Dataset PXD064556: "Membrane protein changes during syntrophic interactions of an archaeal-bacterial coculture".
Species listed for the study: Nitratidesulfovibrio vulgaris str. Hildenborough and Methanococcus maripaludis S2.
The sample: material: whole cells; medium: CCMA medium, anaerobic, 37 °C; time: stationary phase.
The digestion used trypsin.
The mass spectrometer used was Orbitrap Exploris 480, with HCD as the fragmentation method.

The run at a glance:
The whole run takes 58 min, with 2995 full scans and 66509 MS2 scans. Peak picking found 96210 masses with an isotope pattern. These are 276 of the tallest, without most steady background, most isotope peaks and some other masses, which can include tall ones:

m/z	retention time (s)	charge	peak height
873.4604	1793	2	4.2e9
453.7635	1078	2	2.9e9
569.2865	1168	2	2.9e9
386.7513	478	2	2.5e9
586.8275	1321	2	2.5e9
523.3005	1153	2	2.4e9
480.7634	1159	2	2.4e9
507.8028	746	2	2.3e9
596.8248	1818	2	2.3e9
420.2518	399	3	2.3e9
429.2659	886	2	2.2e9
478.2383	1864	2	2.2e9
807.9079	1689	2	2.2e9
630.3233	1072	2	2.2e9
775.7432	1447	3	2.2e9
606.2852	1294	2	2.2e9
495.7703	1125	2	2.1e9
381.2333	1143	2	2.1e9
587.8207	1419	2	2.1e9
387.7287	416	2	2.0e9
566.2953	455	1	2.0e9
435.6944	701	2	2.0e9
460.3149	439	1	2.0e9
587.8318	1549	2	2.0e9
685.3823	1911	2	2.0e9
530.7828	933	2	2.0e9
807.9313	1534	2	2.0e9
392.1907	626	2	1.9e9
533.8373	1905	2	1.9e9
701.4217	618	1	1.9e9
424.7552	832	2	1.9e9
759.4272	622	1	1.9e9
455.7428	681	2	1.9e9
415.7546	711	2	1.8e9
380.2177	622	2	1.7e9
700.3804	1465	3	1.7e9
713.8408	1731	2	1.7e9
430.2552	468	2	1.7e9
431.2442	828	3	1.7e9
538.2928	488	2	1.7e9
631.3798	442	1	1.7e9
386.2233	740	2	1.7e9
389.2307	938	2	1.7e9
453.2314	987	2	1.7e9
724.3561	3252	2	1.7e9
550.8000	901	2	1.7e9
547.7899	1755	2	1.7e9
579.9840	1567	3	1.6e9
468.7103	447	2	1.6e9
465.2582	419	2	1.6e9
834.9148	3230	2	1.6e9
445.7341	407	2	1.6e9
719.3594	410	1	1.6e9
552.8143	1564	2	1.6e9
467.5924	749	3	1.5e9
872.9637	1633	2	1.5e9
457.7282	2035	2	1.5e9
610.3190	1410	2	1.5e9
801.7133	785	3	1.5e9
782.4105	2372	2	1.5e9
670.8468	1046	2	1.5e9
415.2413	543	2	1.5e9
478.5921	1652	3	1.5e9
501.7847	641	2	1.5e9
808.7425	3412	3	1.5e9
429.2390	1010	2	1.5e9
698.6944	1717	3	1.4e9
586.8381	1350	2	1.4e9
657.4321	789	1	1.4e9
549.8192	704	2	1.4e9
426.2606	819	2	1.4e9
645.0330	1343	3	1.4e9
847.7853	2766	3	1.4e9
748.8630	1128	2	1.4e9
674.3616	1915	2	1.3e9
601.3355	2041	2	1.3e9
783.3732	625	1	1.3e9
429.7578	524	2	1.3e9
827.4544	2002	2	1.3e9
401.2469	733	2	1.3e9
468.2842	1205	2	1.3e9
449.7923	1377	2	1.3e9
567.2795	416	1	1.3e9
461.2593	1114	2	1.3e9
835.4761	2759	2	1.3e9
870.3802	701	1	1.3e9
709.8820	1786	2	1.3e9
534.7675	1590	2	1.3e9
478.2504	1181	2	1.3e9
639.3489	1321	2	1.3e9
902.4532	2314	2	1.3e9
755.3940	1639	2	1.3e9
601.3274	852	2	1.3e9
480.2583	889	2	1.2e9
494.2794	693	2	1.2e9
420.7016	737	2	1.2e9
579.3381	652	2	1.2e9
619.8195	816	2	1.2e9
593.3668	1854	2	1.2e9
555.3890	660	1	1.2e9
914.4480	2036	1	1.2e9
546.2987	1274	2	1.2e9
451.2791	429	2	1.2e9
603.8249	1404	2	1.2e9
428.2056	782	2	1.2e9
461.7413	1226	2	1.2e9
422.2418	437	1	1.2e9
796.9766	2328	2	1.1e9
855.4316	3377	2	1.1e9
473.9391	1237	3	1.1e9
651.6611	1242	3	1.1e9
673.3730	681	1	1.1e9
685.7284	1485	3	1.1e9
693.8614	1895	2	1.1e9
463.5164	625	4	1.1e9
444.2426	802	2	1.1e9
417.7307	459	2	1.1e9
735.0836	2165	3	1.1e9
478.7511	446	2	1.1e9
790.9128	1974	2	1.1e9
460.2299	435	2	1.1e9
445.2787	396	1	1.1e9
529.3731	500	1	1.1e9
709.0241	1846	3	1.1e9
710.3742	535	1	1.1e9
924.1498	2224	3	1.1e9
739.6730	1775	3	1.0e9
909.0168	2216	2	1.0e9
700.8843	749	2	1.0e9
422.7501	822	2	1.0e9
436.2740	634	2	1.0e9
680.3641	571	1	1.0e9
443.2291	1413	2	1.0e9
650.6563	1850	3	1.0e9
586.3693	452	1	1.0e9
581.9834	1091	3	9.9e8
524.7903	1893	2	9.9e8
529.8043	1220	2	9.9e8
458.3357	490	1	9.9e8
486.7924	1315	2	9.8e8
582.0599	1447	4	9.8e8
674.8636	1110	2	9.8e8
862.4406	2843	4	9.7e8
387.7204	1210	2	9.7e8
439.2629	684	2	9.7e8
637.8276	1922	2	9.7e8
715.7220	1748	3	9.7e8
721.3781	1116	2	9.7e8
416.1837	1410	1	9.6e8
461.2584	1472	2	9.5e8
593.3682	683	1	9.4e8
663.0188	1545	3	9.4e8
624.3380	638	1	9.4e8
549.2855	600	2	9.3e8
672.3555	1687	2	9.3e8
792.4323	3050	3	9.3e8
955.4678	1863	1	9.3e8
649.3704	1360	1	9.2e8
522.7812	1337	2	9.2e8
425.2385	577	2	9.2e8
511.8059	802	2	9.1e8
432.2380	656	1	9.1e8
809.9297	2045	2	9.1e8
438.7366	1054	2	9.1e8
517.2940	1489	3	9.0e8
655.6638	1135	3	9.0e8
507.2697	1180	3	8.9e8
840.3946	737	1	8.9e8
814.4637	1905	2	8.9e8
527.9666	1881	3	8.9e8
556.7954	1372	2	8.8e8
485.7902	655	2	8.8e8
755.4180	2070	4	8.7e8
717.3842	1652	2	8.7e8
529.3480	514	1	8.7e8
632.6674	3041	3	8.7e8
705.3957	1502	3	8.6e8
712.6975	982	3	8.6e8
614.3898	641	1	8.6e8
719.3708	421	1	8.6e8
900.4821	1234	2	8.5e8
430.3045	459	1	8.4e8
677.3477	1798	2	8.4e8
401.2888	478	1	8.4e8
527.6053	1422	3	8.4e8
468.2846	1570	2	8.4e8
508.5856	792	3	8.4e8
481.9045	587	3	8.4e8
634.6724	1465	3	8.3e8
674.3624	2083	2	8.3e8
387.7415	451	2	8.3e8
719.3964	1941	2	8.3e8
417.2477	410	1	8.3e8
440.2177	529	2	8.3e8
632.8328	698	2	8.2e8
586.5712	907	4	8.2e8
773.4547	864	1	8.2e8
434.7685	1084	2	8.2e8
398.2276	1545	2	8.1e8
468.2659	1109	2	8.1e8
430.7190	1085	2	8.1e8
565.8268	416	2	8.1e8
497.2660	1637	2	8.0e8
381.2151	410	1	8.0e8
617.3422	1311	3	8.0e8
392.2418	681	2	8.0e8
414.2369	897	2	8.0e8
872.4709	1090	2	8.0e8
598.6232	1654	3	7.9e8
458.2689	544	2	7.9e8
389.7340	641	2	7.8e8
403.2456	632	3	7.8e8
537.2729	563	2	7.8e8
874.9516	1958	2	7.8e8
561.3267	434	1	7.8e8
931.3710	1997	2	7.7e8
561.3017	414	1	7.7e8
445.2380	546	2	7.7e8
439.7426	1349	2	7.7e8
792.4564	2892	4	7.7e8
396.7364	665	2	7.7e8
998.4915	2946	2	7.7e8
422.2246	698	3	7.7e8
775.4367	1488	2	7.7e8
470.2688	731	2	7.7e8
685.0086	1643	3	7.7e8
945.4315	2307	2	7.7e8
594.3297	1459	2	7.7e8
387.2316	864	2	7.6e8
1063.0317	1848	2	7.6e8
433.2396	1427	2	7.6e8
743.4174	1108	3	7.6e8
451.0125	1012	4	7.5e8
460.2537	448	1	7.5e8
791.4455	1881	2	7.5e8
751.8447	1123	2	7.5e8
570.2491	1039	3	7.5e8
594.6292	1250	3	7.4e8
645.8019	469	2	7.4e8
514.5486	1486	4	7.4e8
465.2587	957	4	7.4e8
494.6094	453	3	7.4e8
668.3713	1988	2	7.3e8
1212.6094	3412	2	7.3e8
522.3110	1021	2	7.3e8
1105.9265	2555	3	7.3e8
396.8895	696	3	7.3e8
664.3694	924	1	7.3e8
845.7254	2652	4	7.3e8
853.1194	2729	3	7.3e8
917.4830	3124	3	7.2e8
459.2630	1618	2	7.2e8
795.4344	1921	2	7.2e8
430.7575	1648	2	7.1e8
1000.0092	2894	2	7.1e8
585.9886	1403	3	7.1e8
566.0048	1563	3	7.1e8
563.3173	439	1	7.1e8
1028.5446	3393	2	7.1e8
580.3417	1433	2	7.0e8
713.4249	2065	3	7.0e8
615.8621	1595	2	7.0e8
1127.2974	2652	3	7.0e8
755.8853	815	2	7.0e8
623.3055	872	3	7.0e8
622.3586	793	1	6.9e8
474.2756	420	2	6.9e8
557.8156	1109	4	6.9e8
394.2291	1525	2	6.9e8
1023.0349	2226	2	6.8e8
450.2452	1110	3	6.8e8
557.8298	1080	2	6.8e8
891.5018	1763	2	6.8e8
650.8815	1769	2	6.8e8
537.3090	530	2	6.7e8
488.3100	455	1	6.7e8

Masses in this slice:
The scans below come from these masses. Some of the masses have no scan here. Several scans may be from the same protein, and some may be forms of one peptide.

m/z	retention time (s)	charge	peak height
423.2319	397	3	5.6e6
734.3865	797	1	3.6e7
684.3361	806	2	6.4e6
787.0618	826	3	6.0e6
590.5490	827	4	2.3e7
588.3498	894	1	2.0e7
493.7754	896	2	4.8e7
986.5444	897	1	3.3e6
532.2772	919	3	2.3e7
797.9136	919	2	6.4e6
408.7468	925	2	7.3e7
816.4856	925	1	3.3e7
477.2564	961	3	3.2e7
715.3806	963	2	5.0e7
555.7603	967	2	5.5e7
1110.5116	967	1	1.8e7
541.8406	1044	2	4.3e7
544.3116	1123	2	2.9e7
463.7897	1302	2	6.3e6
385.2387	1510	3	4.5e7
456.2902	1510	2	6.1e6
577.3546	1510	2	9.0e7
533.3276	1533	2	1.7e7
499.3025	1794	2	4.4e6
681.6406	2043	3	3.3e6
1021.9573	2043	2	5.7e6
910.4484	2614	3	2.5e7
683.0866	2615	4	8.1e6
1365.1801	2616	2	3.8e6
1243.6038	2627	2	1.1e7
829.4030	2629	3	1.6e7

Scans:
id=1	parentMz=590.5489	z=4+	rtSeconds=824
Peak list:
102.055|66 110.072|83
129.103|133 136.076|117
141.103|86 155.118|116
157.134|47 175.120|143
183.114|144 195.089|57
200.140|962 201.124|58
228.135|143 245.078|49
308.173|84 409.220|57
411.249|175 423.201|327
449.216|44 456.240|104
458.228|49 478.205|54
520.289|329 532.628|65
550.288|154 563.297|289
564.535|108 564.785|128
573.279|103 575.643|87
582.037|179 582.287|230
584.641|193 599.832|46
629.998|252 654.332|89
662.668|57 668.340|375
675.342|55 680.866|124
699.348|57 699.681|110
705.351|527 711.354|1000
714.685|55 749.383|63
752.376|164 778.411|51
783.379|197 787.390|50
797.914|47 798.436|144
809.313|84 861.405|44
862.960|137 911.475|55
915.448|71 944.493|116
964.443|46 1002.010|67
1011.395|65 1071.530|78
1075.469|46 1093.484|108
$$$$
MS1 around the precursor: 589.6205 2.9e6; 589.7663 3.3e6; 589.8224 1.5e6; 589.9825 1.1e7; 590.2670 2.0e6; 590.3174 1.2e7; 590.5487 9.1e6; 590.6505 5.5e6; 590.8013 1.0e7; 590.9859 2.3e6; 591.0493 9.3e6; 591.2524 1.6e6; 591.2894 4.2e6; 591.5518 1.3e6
Annotated peaks:
y1 175.120
y3 411.249
y5 654.332
y6 783.379
y7 911.475
y7^2 456.240
y8^2 520.289
y13^2 798.436
y13^3 532.628
y14^2 862.960
y14^3 575.643
y15^2 944.493
y15^3 629.998
y16^2 1002.010
y16^3 668.340
y17^3 711.354
b2 228.135
b9-17 1075.469
a2 200.140
ED internal 245.078
Imm-E 102.055
Imm-H 110.072
Imm-Y 136.076
Peptide call: NIEDYETARIDKKEQDHVR, 99%
Source protein: DNA-directed RNA polymerase subunit beta (rpoB, Q727C7, Nitratidesulfovibrio vulgaris)

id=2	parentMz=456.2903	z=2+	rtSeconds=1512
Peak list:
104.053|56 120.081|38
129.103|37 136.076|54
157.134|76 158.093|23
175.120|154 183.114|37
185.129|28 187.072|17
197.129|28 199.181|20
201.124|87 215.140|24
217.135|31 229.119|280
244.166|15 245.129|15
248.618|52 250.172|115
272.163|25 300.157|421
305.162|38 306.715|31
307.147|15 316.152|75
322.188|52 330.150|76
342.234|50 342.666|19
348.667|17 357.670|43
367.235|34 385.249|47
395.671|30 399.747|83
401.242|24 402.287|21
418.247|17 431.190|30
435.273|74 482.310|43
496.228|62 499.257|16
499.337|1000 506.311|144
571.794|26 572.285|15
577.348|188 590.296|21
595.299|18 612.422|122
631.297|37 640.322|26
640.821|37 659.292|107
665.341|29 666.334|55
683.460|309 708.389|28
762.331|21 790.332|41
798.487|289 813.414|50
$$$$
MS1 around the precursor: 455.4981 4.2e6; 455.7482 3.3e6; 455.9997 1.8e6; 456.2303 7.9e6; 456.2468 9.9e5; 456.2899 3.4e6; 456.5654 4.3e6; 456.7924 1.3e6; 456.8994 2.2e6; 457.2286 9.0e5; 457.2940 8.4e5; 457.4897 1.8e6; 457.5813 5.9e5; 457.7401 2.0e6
Annotated peaks:
y1 175.120
y3 402.287
y4 499.337
y4^2 250.172
y5 612.422
y5^2 306.715
y6 683.460
y6^2 342.234
y7 798.487
y7^2 399.747
b2 229.119
b3 300.157
y1-17 158.093
y4-17 482.310
a2 201.124
a3 272.163
AL-28 internal 157.134
AL internal 185.129
DA internal 187.072
PV internal 197.129
Peptide call: LDALPVKR, 99%
Source protein: DNA-directed RNA polymerase subunit beta (rpoB, Q727C7, Nitratidesulfovibrio vulgaris)

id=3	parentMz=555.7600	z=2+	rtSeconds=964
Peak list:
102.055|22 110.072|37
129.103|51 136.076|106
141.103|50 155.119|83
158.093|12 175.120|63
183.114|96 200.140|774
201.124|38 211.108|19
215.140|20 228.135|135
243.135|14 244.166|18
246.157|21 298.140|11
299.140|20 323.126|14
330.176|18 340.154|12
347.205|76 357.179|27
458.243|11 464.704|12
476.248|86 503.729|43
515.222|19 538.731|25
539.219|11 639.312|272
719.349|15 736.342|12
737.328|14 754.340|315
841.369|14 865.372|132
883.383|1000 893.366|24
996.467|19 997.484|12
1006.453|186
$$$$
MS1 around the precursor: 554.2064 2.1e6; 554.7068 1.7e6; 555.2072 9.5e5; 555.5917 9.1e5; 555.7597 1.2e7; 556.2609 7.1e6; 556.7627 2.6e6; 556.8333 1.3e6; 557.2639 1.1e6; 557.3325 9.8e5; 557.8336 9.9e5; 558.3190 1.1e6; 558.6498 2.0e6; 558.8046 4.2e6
Annotated peaks:
y1 175.120
y2 246.157
y3 347.205
y4 476.248
y5 639.312
y6 754.340
y7 883.383
y8 996.467
b2 228.135
b3 357.179
y1-17 158.093
y3-17 330.176
b2-17 211.108
b3-17 340.154
a2 200.140
IE-28 internal 215.140
IE internal 243.135
Imm-E 102.055
Imm-Y 136.076
Peptide call: NIEDYETAR, 99%
Source protein: DNA-directed RNA polymerase subunit beta (rpoB, Q727C7, Nitratidesulfovibrio vulgaris)

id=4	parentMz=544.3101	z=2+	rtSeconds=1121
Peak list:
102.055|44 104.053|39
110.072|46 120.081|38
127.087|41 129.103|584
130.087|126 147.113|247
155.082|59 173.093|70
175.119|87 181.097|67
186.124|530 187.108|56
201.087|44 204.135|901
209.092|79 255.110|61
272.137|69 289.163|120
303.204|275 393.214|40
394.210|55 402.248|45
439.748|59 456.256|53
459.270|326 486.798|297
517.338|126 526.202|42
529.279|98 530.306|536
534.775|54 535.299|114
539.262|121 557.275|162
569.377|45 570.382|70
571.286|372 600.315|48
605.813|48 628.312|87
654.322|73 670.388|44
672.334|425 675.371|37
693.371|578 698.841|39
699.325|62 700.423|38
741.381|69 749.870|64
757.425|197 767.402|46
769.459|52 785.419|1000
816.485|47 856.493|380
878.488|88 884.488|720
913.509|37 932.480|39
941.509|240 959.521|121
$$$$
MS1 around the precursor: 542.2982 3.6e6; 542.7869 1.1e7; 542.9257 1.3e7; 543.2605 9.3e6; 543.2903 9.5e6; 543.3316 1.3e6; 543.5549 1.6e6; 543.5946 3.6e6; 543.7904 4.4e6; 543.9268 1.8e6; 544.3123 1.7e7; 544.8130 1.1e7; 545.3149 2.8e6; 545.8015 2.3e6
Annotated peaks:
y1 147.113
y2 204.135
y3 303.204
y5 517.338
y8 816.485
y9^2 486.798
b2 272.137
b4 456.256
b5 571.286
b6 672.334
b7 785.419
b7^2 393.214
b8 884.488
b9 941.509
y1-18 129.103
y1-17 130.087
y2-18 186.124
y2-17 187.108
b2-17 255.110
b6-18 654.322
b7-18 767.402
a7 757.425
a8 856.493
a9 913.509
Peptide call: DRLADTLVGK, 99%
Source protein: DNA-directed RNA polymerase subunit beta (rpoB, Q727C7, Nitratidesulfovibrio vulgaris)

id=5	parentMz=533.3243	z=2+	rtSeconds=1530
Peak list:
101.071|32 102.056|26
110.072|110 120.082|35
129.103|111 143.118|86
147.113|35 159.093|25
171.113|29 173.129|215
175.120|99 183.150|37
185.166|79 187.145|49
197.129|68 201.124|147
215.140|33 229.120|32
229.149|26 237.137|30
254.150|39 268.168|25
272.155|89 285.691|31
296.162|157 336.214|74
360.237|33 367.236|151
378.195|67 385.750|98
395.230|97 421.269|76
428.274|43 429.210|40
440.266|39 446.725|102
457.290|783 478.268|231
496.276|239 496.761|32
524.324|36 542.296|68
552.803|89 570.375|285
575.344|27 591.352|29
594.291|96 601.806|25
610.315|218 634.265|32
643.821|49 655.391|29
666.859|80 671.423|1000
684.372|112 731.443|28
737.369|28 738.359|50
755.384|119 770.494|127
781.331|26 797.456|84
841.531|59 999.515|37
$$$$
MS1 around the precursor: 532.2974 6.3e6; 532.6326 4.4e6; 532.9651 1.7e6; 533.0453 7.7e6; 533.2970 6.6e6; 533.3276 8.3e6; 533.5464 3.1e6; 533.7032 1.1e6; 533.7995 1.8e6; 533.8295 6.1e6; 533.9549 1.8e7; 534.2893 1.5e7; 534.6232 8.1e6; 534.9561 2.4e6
Annotated peaks:
y1 175.120
y3 360.237
y4 457.290
y5 570.375
y5^2 285.691
y6 671.423
y6^2 336.214
y7 770.494
y7^2 385.750
y8 841.531
y8^2 421.269
b3 296.162
b4 395.230
b5 496.276
y4-17 440.266
b5-18 478.268
b6-18 591.352
a2 197.129
a3 268.168
a4 367.236
prec-18^2 524.324
AV-28 internal 143.118
AV internal 171.113
VT-28 internal 173.129
TL-28 internal 187.145
VT internal 201.124
TL internal 215.140
Imm-Q 101.071
Peptide call: [Gln->pyro-Glu]-QIAVTLPGKR, 90%
Source protein: DNA-directed RNA polymerase subunit beta (rpoB, Q727C7, Nitratidesulfovibrio vulgaris)
Probably mixed in: AALKGDAGLLDIVHPDDRPR, 4+, precursor 533.05. Ions: y3 428.274, b8 684.372, y6 755.384, b9 797.456

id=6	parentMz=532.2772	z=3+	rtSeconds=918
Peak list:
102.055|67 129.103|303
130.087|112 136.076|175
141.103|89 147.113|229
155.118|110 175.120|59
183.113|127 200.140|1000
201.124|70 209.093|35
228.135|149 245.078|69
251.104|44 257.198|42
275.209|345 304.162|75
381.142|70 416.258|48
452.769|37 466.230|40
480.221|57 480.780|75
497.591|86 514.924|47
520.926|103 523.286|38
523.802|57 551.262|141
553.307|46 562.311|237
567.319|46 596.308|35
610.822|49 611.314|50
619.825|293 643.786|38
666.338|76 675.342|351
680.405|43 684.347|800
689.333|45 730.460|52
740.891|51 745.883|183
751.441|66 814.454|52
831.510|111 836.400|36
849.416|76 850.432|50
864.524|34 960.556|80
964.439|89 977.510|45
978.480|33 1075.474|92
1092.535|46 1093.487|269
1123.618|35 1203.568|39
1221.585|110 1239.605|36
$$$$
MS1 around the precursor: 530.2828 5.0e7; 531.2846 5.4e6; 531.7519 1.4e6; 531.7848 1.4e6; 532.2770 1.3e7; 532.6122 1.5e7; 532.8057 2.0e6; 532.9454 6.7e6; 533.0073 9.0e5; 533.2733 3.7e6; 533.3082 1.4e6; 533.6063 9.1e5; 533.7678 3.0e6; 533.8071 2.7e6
Against scan 3, the neutral mass is about 484.30 Da heavier. The peaks in common include scan 3's b2. Moved by the same mass: that scan's y2 to 730.460 (y6 here), y3 to 831.510 (y7 here), y4 to 960.556 (y8 here), y5 to 1123.618 (y9 here).
Annotated peaks:
y1 147.113
y2 275.209
y6 730.460
y7 831.510
y7^2 416.258
y8 960.556
y8^2 480.780
y9 1123.618
y9^2 562.311
y10^2 619.825
y11^2 684.347
y12^2 740.891
b2 228.135
y1-18 129.103
y1-17 130.087
y2-18 257.198
y9-18^2 553.307
y10-18^2 610.822
y10-17^2 611.314
y11-18^2 675.342
b9-17 1075.474
a2 200.140
ED internal 245.078
Imm-E 102.055
Imm-Y 136.076
Peptide call: NIEDYETARIDKK, 99%
Source protein: DNA-directed RNA polymerase subunit beta (rpoB, Q727C7, Nitratidesulfovibrio vulgaris)

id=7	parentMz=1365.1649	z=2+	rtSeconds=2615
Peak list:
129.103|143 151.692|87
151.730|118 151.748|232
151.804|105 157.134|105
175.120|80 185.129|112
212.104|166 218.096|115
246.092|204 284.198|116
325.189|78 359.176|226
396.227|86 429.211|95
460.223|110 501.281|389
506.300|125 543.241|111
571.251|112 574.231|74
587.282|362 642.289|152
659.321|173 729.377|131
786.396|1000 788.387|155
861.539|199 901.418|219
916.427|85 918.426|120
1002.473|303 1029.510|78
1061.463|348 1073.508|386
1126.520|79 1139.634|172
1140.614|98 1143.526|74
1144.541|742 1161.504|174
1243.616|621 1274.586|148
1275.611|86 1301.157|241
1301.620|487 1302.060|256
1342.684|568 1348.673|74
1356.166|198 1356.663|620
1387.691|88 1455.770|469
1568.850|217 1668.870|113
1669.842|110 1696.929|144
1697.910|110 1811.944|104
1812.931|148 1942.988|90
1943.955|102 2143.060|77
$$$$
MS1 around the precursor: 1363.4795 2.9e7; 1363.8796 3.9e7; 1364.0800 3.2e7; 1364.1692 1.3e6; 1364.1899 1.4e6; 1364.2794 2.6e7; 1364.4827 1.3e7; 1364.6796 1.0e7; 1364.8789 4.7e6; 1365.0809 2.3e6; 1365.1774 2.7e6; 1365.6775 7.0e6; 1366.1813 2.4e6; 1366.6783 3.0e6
Annotated peaks:
y7 861.539
y9 1139.634
y14 1668.870
y18 2143.060
y21^2 1243.616
b5 587.282
b9 1061.463
b19^2 1126.520
y1-18 129.103
prec-18^2 1356.166
prec-17^2 1356.663
Peptide call: SREVDEMVDTALEDYDRQVAFLK, 90%
Source protein: DNA-directed RNA polymerase subunit beta (rpoB, Q727C7, Nitratidesulfovibrio vulgaris)
Probably mixed in: NMITGAAQMDGAIIVVAATDGPMPQTR, 2+, precursor 1365.18. Ions: y1 175.120, b2 246.092, b3 359.176, y4 501.281, b7 659.321, y6 729.377, y7 786.396, b9 918.426, y9 1002.473, y10 1073.508, y13 1342.684, b14 1387.691, y14 1455.770, y15 1568.850, y17 1696.929, y18 1811.944, y19 1942.988

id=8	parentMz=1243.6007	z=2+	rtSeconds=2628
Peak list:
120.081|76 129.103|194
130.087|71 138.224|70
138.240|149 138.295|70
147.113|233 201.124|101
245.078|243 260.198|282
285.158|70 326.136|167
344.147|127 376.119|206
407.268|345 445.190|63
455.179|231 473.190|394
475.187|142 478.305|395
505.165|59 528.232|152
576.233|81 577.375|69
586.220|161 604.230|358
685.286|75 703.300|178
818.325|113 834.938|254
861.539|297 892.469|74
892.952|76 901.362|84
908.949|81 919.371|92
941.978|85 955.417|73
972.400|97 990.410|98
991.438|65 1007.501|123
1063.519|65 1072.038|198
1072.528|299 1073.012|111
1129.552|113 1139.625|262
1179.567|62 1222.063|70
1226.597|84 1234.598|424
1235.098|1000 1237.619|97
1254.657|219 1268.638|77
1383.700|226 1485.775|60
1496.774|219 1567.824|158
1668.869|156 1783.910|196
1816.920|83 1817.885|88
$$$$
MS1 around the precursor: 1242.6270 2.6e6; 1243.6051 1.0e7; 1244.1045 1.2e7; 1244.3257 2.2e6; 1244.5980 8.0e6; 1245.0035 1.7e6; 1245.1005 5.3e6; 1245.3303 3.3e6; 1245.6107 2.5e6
Relative to scan 7, this peptide measures about 243.13 Da lighter. Shared peaks include scan 7's y7, y9 and y14. Moved by the same mass: scan 7's b5 to 344.147 (b3 here), b9 to 818.325 (b7 here).
Annotated peaks:
y1 147.113
y2 260.198
y3 407.268
y4 478.305
y5 577.375
y7 861.539
y9 1139.625
y10 1254.657
y11 1383.700
y12 1496.774
y13 1567.824
y14 1668.869
y14^2 834.938
y15 1783.910
y16^2 941.978
y17^2 1007.501
y18^2 1072.038
y19^2 1129.552
b3 344.147
b4 473.190
b5 604.230
b6 703.300
b7 818.325
b8 919.371
b9 990.410
b16^2 955.417
y1-18 129.103
y1-17 130.087
y10-17 1237.619
y18-17^2 1063.519
b3-18 326.136
b4-18 455.179
b5-18 586.220
b6-18 685.286
b8-18 901.362
b9-18 972.400
a2 201.124
a5 576.233
prec-18^2 1234.598
prec-17^2 1235.098
DE internal 245.078
DEM internal 376.119
VDEM internal 475.187
Imm-F 120.081
Peptide call: EVDEMVDTALEDYDRQVAFLK, 99%
Source protein: DNA-directed RNA polymerase subunit beta (rpoB, Q727C7, Nitratidesulfovibrio vulgaris)

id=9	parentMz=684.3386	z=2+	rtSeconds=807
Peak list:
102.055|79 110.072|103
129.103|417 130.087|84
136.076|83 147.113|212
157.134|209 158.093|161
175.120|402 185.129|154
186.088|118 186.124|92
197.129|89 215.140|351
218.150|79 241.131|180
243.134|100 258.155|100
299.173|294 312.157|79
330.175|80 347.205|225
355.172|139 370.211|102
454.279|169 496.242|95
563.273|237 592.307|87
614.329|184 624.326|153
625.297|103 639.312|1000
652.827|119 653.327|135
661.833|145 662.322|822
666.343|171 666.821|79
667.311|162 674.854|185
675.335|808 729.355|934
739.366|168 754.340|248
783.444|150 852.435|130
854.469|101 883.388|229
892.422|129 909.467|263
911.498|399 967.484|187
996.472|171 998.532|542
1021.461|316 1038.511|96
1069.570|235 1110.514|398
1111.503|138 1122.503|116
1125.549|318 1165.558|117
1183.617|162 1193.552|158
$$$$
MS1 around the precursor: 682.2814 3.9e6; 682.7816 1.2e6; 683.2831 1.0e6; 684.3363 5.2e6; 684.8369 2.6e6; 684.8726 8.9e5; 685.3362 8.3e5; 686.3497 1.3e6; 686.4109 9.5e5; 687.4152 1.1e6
Compared with scan 3, the neutral mass is about 257.16 Da heavier. The peaks in common include scan 3's y1, y3, y5, y6, y7 and y8. Shifted by that mass: that scan's b3 to 614.329 (b5 here).
Annotated peaks:
y1 175.120
y3 347.205
y5 639.312
y6 754.340
y7 883.388
y8 996.472
y9 1110.514
b2 258.155
b5 614.329
b6 729.355
b7 892.422
b8 1021.461
b9 1122.503
b10 1193.552
y1-17 158.093
y3-17 330.175
y10-17^2 625.297
b2-17 241.131
b3-17 355.172
a10 1165.558
prec-18^2 675.335
IE-28 internal 215.140
IE internal 243.134
Imm-E 102.055
Imm-Y 136.076
Peptide call: TRNIEDYETAR, 99%
Source protein: DNA-directed RNA polymerase subunit beta (rpoB, Q727C7, Nitratidesulfovibrio vulgaris)

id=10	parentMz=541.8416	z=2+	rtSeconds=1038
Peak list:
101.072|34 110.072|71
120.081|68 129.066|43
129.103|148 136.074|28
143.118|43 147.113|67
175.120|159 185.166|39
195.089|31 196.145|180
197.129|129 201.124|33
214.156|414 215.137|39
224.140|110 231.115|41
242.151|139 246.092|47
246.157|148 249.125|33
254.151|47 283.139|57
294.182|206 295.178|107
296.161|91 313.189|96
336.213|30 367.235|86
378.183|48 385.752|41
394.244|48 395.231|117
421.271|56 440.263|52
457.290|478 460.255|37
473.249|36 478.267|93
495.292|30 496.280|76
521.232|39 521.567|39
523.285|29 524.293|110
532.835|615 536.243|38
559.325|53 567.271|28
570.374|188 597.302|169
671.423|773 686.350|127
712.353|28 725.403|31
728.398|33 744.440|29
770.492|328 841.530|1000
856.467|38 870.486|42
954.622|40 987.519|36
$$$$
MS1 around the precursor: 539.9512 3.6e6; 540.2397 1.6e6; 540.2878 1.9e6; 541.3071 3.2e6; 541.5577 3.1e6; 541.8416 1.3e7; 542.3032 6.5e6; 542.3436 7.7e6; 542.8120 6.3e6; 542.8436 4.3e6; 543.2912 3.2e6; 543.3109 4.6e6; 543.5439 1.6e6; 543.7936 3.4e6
Relative to scan 5, the neutral mass is about 17.03 Da heavier. Recurring here: scan 5's y4, y5, y6, y6^2, y7, y7^2, y8 and y8^2. Moved by the same mass: that scan's b3 to 313.189.
Annotated peaks:
y1 175.120
y4 457.290
y5 570.374
y6 671.423
y6^2 336.213
y7 770.492
y7^2 385.752
y8 841.530
y8^2 421.271
y9 954.622
b2 242.151
b3 313.189
y4-17 440.263
b2-18 224.140
b3-18 295.178
b3-17 296.161
b4-18 394.244
b4-17 395.231
b5-18 495.292
b5-17 496.280
a1 101.072
a2 214.156
prec-18^2 532.835
VT internal 201.124
Peptide call: QIAVTLPGKR, 99%
Source protein: DNA-directed RNA polymerase subunit beta (rpoB, Q727C7, Nitratidesulfovibrio vulgaris)

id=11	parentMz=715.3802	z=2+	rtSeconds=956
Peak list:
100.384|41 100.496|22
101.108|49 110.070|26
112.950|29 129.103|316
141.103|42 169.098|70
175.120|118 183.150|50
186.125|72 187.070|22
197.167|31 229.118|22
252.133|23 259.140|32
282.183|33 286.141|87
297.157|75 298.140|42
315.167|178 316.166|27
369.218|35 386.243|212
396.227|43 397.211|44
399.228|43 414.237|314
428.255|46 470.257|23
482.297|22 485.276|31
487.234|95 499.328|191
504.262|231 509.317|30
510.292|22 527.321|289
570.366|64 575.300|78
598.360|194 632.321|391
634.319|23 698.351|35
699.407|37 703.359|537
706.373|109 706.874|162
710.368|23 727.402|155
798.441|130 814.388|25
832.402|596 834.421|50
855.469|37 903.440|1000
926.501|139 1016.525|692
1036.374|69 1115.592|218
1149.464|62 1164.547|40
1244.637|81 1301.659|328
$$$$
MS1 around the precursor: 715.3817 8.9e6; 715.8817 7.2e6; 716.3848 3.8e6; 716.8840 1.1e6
Annotated peaks:
y1 175.120
y4 504.262
y5 575.300
y6 632.321
y7 703.359
y8 832.402
y9 903.440
y10 1016.525
y11 1115.592
y12 1244.637
y13 1301.659
b2 186.125
b3 315.167
b4 414.237
b5 527.321
b6 598.360
b7 727.402
b8 798.441
b9 855.469
b10 926.501
y2-17 259.140
y4-17 487.234
y8-18 814.388
b2-17 169.098
b3-18 297.157
b3-17 298.140
b4-18 396.227
b4-17 397.211
b5-17 510.292
a1 101.108
a4 386.243
a5 499.328
a6 570.366
a7 699.407
prec-18^2 706.373
prec-17^2 706.874
GE internal 187.070
EV internal 229.118
GEV internal 286.141
GEVL internal 399.228
Peptide call: KGEVLAEAGAPMTR, 99%
Source protein: DNA-directed RNA polymerase subunit beta (rpoB, Q727C7, Nitratidesulfovibrio vulgaris)

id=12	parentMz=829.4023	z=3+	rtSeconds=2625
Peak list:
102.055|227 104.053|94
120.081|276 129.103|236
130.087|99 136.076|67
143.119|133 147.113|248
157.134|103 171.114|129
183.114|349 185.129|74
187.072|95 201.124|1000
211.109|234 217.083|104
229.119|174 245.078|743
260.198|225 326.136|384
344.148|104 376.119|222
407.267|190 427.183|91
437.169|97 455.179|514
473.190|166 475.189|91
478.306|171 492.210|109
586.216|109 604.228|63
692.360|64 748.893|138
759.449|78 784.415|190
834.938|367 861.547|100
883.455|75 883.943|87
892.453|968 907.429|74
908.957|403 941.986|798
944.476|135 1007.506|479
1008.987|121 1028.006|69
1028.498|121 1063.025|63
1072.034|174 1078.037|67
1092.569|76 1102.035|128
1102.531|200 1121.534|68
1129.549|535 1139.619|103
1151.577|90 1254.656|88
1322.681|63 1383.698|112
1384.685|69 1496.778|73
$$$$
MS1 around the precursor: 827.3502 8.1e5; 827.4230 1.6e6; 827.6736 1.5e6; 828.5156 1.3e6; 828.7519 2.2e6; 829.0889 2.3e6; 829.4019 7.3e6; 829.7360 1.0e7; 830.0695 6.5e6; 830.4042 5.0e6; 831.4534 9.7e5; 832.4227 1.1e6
Same neutral mass as scan 8, in a different charge state and at about the same time. Shared peaks include that scan's y10, y11, y12, y14^2, y16^2, y17^2, y18^2 and y19^2.
Annotated peaks:
y1 147.113
y2 260.198
y3 407.267
y4 478.306
y9 1139.619
y10 1254.656
y11 1383.698
y11^2 692.360
y12 1496.778
y12^2 748.893
y13^2 784.415
y14^2 834.938
y15^2 892.453
y16^2 941.986
y17^2 1007.506
y18^2 1072.034
y19^2 1129.549
b2 229.119
b3 344.148
b4 473.190
b5 604.228
y1-18 129.103
y1-17 130.087
y15-18^2 883.455
y15-17^2 883.943
y18-18^2 1063.025
b2-18 211.109
b3-18 326.136
b4-18 455.179
b5-18 586.216
a1 102.055
a2 201.124
VA-28 internal 143.119
AL-28 internal 157.134
VA internal 171.114
AL internal 185.129
DT internal 217.083
DE internal 245.078
DEM internal 376.119
VDEM internal 475.189
Imm-M 104.053
Imm-F 120.081
Imm-Y 136.076
Peptide call: EVDEMVDTALEDYDRQVAFLK, 99%
Source protein: DNA-directed RNA polymerase subunit beta (rpoB, Q727C7, Nitratidesulfovibrio vulgaris)

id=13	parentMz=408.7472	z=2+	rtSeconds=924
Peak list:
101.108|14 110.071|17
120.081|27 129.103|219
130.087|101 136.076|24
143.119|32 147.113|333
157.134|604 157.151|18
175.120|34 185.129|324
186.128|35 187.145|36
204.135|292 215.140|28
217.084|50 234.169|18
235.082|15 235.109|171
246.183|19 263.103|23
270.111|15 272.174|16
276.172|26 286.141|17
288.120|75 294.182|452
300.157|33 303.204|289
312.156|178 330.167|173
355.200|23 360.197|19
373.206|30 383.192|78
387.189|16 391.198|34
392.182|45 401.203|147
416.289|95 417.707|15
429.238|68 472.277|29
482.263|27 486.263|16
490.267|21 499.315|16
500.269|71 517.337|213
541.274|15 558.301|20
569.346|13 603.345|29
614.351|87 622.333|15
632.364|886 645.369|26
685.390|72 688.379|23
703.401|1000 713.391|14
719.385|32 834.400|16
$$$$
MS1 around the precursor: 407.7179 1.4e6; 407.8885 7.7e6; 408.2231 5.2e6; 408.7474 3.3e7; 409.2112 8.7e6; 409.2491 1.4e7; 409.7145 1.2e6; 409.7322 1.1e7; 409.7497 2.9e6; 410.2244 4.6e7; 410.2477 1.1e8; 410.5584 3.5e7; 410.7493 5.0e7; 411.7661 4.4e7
Compared with scan 4, this peptide measures about 271.13 Da lighter. Recurring here: that scan's y1, y2, y3 and y5. Moved by the same mass: that scan's b4 to 185.129 (b2 here), b5 to 300.157 (b3 here), b6 to 401.203 (b4 here).
Annotated peaks:
y1 147.113
y2 204.135
y3 303.204
y4 416.289
y5 517.337
y6 632.364
y7 703.401
b2 185.129
b3 300.157
b4 401.203
y1-18 129.103
y1-17 130.087
y6-18 614.351
y7-18 685.390
b4-18 383.192
a2 157.134
TL-28 internal 187.145
TL internal 215.140
DT internal 217.084
ADT-18 internal 270.111
ADT internal 288.120
DTL-18 internal 312.156
DTL internal 330.167
DTLV internal 429.238
Imm-K 101.108
Peptide call: LADTLVGK, 85%; or LADTIGVK, 10%
Another sequence also explains some of the peaks.
Source protein: DNA-directed RNA polymerase subunit beta (rpoB, Q727C7, Nitratidesulfovibrio vulgaris)

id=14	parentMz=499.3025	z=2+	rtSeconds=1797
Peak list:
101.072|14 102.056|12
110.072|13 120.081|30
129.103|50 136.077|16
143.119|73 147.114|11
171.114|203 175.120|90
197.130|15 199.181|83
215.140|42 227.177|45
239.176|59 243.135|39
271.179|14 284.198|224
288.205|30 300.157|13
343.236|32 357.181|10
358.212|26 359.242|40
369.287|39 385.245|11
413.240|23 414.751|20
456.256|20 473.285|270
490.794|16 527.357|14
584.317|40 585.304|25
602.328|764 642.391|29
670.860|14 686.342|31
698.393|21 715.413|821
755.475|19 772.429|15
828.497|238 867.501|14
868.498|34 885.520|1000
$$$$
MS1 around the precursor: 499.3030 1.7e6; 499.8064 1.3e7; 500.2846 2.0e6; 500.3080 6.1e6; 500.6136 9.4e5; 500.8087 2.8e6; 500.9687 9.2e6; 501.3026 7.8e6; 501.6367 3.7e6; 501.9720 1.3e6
Annotated peaks:
y1 147.114
y3 343.236
y5 527.357
y6 642.391
y7 755.475
b2 243.135
y1-18 129.103
a1 102.056
a2 215.140
prec-17^2 490.794
Peptide call: ELLDALPVK, 90%
Source protein: DNA-directed RNA polymerase subunit beta (rpoB, Q727C7, Nitratidesulfovibrio vulgaris)

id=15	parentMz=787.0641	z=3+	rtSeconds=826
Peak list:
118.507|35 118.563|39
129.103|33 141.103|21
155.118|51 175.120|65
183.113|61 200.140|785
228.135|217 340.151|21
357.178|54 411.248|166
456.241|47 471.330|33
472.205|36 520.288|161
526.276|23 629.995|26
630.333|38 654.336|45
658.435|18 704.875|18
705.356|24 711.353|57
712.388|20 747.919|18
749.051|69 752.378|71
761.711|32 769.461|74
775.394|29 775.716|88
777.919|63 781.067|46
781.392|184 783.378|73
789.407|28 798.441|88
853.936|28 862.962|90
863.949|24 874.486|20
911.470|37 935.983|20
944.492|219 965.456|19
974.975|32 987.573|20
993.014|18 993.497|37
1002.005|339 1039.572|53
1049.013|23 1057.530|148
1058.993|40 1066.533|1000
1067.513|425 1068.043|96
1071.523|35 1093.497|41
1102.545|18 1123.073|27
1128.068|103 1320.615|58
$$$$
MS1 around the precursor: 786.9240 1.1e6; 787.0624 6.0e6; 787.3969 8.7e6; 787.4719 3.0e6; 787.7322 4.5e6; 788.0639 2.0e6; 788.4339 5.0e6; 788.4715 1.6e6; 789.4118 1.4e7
Same neutral mass as scan 1, in a different charge state and at about the same time. The peaks in common include scan 1's y7, y7^2, y8^2, y13^2, y14^2, y15^2, y16^2 and y17^3.
Annotated peaks:
y1 175.120
y3 411.248
y4 526.276
y5 654.336
y6 783.378
y7 911.470
y7^2 456.241
y8 1039.572
y8^2 520.288
y11^2 712.388
y12^2 747.919
y13^2 798.441
y14^2 862.962
y15^2 944.492
y16^2 1002.005
y17^2 1066.533
y17^3 711.353
y18^2 1123.073
y18^3 749.051
b2 228.135
b3 357.178
b4 472.205
b11 1320.615
b16^2 974.975
y15-17^2 935.983
y16-17^2 993.497
y17-18^2 1057.530
b3-17 340.151
a2 200.140
prec-18^3 781.067
prec-17^3 781.392
Peptide call: NIEDYETARIDKKEQDHVR, 99%
Source protein: DNA-directed RNA polymerase subunit beta (rpoB, Q727C7, Nitratidesulfovibrio vulgaris)

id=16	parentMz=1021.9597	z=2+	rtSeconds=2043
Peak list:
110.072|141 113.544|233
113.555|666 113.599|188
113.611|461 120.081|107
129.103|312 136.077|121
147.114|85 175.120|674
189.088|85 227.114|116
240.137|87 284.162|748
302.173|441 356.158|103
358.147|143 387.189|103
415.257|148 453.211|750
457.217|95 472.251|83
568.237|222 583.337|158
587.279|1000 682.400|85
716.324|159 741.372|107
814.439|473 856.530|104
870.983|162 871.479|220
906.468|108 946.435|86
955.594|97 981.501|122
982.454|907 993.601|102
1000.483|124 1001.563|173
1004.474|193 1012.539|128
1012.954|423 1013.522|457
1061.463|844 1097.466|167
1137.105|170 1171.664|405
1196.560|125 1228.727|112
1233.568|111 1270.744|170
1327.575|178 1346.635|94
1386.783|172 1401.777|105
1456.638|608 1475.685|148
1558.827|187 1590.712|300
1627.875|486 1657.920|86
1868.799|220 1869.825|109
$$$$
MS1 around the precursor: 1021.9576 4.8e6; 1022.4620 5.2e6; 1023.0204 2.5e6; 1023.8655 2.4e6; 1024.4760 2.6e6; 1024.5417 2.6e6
Compared with scan 7, this peptide measures about 686.41 Da lighter. Shared peaks include scan 7's b5 and b9. Shifted by that mass: scan 7's y14 to 982.454 (y8 here), y18 to 1456.638 (y12 here).
Annotated peaks:
y1 175.120
y3 453.211
y4 568.237
y8 982.454
y9 1097.466
y10 1196.560
y11 1327.575
y12 1456.638
b4 472.251
b5 587.279
b6 716.324
b8 946.435
b9 1061.463
b11 1233.568
b12 1346.635
b13 1475.685
b14 1590.712
b16 1868.799
b2-17 227.114
b3-17 356.158
prec-18^2 1012.954
VDTA internal 387.189
Imm-Y 136.077
Peptide call: SREVDEMVDTALEDYDR, 99%
Source protein: DNA-directed RNA polymerase subunit beta (rpoB, Q727C7, Nitratidesulfovibrio vulgaris)

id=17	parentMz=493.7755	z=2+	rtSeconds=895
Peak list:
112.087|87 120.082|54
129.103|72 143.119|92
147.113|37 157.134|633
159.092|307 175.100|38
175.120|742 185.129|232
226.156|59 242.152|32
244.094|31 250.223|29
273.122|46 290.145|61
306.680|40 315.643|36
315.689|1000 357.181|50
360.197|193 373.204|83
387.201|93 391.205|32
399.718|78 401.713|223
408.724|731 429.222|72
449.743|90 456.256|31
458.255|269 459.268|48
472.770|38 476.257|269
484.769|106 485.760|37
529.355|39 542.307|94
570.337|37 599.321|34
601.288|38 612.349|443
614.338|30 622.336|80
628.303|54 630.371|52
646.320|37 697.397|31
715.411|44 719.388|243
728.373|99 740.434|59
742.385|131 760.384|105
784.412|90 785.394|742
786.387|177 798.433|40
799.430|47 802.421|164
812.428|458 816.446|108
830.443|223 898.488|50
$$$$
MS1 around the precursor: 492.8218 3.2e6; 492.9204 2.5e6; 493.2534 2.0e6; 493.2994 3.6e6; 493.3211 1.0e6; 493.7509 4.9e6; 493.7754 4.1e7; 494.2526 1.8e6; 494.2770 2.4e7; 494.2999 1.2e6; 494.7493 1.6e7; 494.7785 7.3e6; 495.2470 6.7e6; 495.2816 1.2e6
Annotated peaks:
y1 175.120
y2 290.145
y5 630.371
y5^2 315.689
y6^2 373.204
y7 802.421
y7^2 401.713
y8^2 458.255
b2 185.129
b3 242.152
b4 357.181
b7 697.397
b8 812.428
y2-17 273.122
y3-17 429.222
y4-17 542.307
y5-18^2 306.680
y6-17 728.373
y7-18 784.412
y7-17 785.394
y8-17 898.488
y8-17^2 449.743
a2 157.134
prec-18^2 484.769
GDA internal 244.094
DALR internal 456.256
Imm-R-17 112.087
Peptide call: ALGDALRDR, 90%
Source protein: DNA-directed RNA polymerase subunit beta (rpoB, Q727C7, Nitratidesulfovibrio vulgaris)

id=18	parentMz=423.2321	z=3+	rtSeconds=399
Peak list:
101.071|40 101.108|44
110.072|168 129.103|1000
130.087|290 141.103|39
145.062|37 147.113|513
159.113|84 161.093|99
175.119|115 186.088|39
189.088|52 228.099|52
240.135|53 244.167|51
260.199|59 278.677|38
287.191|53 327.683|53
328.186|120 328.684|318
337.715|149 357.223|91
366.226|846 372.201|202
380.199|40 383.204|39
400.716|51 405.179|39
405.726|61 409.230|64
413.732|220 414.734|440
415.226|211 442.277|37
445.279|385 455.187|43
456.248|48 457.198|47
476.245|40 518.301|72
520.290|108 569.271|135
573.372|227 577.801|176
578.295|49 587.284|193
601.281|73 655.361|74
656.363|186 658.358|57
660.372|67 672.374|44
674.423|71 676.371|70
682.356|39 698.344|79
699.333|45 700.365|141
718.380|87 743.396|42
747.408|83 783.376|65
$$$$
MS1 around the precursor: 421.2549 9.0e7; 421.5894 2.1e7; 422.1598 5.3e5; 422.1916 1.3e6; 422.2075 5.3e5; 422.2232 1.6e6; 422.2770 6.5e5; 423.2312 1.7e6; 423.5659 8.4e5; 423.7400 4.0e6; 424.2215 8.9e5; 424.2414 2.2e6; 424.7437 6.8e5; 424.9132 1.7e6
Relative to scan 1, the neutral mass is about 1091.49 Da lighter. Recurring here: scan 1's y1, y6 and y8^2.
Annotated peaks:
y1 175.119
y6 783.376
y8^2 520.290
y9^2 577.801
Imm-Q 101.071
Imm-K 101.108
Imm-H 110.072
Peptide call: IDKKEQDHVR, 50%
Source protein: DNA-directed RNA polymerase subunit beta (rpoB, Q727C7, Nitratidesulfovibrio vulgaris), if the peptide is right
Probably mixed in: DGTKGQLK, 2+, precursor 423.74. Ions: y1 147.113, y2 260.199, y4 445.279, y5 573.372, y6 674.423, b7 700.365

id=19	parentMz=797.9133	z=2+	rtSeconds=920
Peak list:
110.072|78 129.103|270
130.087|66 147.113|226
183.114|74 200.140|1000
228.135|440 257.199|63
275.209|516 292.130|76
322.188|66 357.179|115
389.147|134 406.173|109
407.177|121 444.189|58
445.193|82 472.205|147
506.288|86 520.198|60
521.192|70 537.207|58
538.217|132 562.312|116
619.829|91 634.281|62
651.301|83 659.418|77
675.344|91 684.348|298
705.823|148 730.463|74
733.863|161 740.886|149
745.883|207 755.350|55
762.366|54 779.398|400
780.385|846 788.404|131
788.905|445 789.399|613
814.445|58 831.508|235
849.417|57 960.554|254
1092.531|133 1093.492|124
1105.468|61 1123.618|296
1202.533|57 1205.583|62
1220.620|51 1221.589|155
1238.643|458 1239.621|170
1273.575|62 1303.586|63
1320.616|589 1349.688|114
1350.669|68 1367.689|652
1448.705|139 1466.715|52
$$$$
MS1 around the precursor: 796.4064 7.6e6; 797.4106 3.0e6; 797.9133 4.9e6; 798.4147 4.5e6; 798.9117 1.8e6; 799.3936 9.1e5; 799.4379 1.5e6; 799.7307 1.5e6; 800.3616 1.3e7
The same neutral mass as scan 6, at another charge and at about the same time. Shared peaks include that scan's y6, y7, y8, y9, y9^2, y10^2, y11^2 and y12^2.
Annotated peaks:
y1 147.113
y2 275.209
y5 659.418
y6 730.463
y7 831.508
y8 960.554
y9 1123.618
y9^2 562.312
y10 1238.643
y10^2 619.829
y11 1367.689
y11^2 684.348
y12^2 740.886
b2 228.135
b3 357.179
b4 472.205
b10 1205.583
b11 1320.616
b12 1448.705
y1-18 129.103
y1-17 130.087
y2-18 257.199
y10-18 1220.620
y11-18 1349.688
y11-17 1350.669
y11-18^2 675.344
b11-17 1303.586
a2 200.140
prec-18^2 788.905
prec-17^2 789.399
Peptide call: NIEDYETARIDKK, 99%
Source protein: DNA-directed RNA polymerase subunit beta (rpoB, Q727C7, Nitratidesulfovibrio vulgaris)

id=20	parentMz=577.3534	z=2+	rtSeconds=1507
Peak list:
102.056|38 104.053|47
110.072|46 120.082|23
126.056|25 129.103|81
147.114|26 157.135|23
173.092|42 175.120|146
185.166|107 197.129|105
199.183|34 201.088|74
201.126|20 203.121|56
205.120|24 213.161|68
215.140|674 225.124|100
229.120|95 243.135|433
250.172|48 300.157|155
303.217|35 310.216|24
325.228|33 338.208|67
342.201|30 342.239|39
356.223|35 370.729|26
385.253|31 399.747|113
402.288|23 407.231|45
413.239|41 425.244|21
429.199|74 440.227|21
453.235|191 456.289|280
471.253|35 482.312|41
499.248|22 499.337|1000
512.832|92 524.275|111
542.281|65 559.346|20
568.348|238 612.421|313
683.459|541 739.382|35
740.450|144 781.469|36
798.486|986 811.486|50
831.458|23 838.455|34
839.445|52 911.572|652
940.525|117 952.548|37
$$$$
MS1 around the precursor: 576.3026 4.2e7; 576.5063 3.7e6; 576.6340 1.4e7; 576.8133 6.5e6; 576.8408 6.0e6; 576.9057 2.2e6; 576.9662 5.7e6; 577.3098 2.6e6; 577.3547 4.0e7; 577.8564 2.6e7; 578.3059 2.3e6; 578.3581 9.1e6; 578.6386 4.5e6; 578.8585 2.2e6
Against scan 14, this peptide measures about 156.10 Da heavier. The peaks in common include scan 14's b2. Moved by the same mass: that scan's y1 to 303.217 (y2 here), y3 to 499.337 (y4 here), y5 to 683.459 (y6 here), y6 to 798.486 (y7 here), y7 to 911.572 (y8 here).
Annotated peaks:
y1 175.120
y2 303.217
y3 402.288
y4 499.337
y5 612.421
y6 683.459
y7 798.486
y7^2 399.747
y8 911.572
y8^2 456.289
y9^2 512.832
b2 243.135
b3 356.223
b5 542.281
y3-17 385.253
y4-17 482.312
b2-18 225.124
b3-18 338.208
b4-18 453.235
b5-18 524.275
a1 102.056
a2 215.140
prec-18^2 568.348
PV internal 197.129
LD-28 internal 201.126
LD internal 229.120
LDA internal 300.157
LPV internal 310.216
Peptide call: ELLDALPVKR, 99%
Source protein: DNA-directed RNA polymerase subunit beta (rpoB, Q727C7, Nitratidesulfovibrio vulgaris)
Probably mixed in: IVEAPLAIGGGR, 2+, precursor 576.84. Ions: b2 213.161, b3 342.201, b4 413.239, y8 740.450, y9 811.486, y10 940.525

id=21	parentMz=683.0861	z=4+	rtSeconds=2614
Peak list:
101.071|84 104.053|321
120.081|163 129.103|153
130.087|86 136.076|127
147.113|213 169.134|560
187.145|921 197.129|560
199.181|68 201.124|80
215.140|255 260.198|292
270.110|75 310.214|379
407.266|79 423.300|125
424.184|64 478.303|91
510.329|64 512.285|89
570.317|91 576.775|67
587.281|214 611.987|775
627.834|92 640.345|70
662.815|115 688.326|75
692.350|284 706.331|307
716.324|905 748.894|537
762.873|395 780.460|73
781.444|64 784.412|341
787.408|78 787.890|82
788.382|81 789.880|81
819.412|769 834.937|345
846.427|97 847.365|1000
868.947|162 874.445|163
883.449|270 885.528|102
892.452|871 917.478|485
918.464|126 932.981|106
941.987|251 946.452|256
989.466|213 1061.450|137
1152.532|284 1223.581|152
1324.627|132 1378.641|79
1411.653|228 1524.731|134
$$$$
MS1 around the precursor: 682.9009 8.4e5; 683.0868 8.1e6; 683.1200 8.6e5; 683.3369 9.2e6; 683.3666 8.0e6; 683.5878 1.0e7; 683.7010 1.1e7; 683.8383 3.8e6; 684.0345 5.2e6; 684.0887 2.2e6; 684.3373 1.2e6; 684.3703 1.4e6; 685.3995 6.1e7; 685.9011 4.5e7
Compared with scan 8, the neutral mass is about 243.13 Da heavier. Recurring here: that scan's y1, y2, y3, y4, y14^2 and y16^2. Moved by the same mass: scan 8's b3 to 587.281 (b5 here), b4 to 716.324 (b6 here), b5 to 847.365 (b7 here), b7 to 1061.450 (b9 here).
Annotated peaks:
y1 147.113
y2 260.198
y3 407.266
y4 478.303
y9^2 570.317
y10^2 627.834
y11^2 692.350
y12^2 748.894
y13^2 784.412
y14^2 834.937
y15^2 892.452
y16^2 941.987
b5 587.281
b6 716.324
b7 847.365
b7^2 424.184
b9 1061.450
y1-18 129.103
y1-17 130.087
y15-18^2 883.449
y16-18^2 932.981
a6 688.326
Imm-Q 101.071
Imm-M 104.053
Imm-F 120.081
Imm-Y 136.076
Peptide call: SREVDEMVDTALEDYDRQVAFLK, 99%
Source protein: DNA-directed RNA polymerase subunit beta (rpoB, Q727C7, Nitratidesulfovibrio vulgaris)
Probably mixed in: TLPVILSTAYDSFQHDLK, 3+, precursor 683.37. Ions: b2 215.140, y4 512.285, y5 640.345, y6 787.408, y7 874.445, y8 989.466, y9 1152.532, y10 1223.581, y11 1324.627, y12 1411.653, y13 1524.731

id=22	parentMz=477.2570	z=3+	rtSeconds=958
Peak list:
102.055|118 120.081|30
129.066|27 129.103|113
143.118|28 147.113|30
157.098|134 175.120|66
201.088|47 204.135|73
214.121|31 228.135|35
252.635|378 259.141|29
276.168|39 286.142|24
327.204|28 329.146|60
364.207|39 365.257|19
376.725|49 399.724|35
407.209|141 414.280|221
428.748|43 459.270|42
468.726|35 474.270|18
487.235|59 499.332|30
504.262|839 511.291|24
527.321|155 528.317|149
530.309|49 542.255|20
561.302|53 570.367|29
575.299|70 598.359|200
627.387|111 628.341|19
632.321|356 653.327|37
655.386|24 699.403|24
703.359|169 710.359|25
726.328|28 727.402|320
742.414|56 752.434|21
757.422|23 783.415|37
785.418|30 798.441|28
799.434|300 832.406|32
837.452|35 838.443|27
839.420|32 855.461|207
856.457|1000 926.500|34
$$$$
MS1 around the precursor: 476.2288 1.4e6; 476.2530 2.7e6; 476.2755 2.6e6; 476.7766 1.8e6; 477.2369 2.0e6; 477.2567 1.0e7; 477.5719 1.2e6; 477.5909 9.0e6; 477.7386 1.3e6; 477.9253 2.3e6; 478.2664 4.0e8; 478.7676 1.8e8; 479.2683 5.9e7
The same neutral mass as scan 11, at another charge and at about the same time. Shared peaks include that scan's b9, b10, y1, y4, y5, y6, y7 and y8.
Annotated peaks:
y1 175.120
y2 276.168
y3 407.209
y4 504.262
y4^2 252.635
y5 575.299
y6 632.321
y7 703.359
y8 832.406
b5 527.321
b6 598.359
b7 727.402
b7^2 364.207
b8 798.441
b8^2 399.724
b9 855.461
b10 926.500
y2-17 259.141
y4-17 487.235
b9-18 837.452
b9-17 838.443
a6 570.367
a7 699.403
AG internal 129.066
AE internal 201.088
GEV internal 286.142
AEAG internal 329.146
Imm-E 102.055
Peptide call: KGEVLAEAGAPMTR, 99%
Source protein: DNA-directed RNA polymerase subunit beta (rpoB, Q727C7, Nitratidesulfovibrio vulgaris)

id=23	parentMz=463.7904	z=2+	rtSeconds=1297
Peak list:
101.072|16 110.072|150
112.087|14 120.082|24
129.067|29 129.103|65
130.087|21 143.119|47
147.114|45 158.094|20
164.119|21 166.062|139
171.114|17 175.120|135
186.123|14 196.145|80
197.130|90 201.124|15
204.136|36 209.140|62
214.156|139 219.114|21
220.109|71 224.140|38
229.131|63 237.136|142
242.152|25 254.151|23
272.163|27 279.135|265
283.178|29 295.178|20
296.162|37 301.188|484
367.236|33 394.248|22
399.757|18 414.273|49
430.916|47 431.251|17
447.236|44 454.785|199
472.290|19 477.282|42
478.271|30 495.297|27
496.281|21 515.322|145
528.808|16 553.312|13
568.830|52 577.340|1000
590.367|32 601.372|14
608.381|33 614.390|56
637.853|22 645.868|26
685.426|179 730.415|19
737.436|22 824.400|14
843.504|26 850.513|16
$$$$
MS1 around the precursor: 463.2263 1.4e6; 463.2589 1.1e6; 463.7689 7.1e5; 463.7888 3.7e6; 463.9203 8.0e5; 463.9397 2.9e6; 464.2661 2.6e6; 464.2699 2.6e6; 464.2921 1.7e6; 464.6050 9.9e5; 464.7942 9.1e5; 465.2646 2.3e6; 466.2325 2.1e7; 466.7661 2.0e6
Against scan 10, this peptide measures about 156.10 Da lighter. Shared peaks include that scan's b2. Moved by the same mass: that scan's y4 to 301.188 (y3 here), y5 to 414.273 (y4 here), y6 to 515.322 (y5 here), y7 to 614.390 (y6 here), y8 to 685.426 (y7 here).
Annotated peaks:
y1 147.114
y2 204.136
y3 301.188
y4 414.273
y5 515.322
y6 614.390
y7 685.426
y8^2 399.757
b2 242.152
y1-18 129.103
y1-17 130.087
y2-18 186.123
y3-18 283.178
b2-18 224.140
b3-18 295.178
b3-17 296.162
b4-18 394.248
b5-18 495.297
b5-17 496.281
b6-18 608.381
a1 101.072
a2 214.156
prec-18^2 454.785
AVT-18 internal 254.151
AVT internal 272.163
Peptide call: QIAVTLPGK, 99%
Source protein: DNA-directed RNA polymerase subunit beta (rpoB, Q727C7, Nitratidesulfovibrio vulgaris)

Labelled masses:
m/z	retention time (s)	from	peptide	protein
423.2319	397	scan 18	IDKKEQDHVR (uncertain)	rpoB, if the peptide is right
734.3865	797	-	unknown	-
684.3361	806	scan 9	TRNIEDYETAR	rpoB
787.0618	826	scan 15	NIEDYETARIDKKEQDHVR	rpoB
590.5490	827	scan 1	NIEDYETARIDKKEQDHVR	rpoB
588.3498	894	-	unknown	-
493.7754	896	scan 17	ALGDALRDR	rpoB
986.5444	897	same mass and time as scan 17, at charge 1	ALGDALRDR	rpoB
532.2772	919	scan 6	NIEDYETARIDKK	rpoB
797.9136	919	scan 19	NIEDYETARIDKK	rpoB
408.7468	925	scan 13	LADTLVGK	rpoB
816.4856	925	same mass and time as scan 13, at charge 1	LADTLVGK	rpoB
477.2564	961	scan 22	KGEVLAEAGAPMTR	rpoB
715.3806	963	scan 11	KGEVLAEAGAPMTR	rpoB
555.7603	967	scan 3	NIEDYETAR	rpoB
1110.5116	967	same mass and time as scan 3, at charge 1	NIEDYETAR	rpoB
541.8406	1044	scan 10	QIAVTLPGKR	rpoB
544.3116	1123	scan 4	DRLADTLVGK	rpoB
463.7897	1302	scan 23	QIAVTLPGK	rpoB
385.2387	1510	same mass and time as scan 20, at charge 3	ELLDALPVKR	rpoB
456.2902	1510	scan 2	LDALPVKR	rpoB
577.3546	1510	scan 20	ELLDALPVKR	rpoB
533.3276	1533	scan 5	[Gln->pyro-Glu]-QIAVTLPGKR	rpoB
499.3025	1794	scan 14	ELLDALPVK	rpoB
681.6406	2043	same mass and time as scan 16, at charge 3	SREVDEMVDTALEDYDR	rpoB
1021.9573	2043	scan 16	SREVDEMVDTALEDYDR	rpoB
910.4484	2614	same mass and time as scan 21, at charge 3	SREVDEMVDTALEDYDRQVAFLK	rpoB
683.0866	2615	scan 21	SREVDEMVDTALEDYDRQVAFLK	rpoB
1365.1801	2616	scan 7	SREVDEMVDTALEDYDRQVAFLK	rpoB
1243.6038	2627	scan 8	EVDEMVDTALEDYDRQVAFLK	rpoB
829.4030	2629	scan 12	EVDEMVDTALEDYDRQVAFLK	rpoB

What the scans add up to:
- Scans 1, 2, 3, 4, 5, 6, 7, 8, 9, 10, 11, 12, 13, 14, 15, 16, 17, 19, 20, 21, 22 and 23: 16 peptides of DNA-directed RNA polymerase subunit beta (rpoB, Q727C7, Nitratidesulfovibrio vulgaris). These scans cover residues 944-1015 and 1022-1044 of its 1372 residues. Scan 18 may belong here too.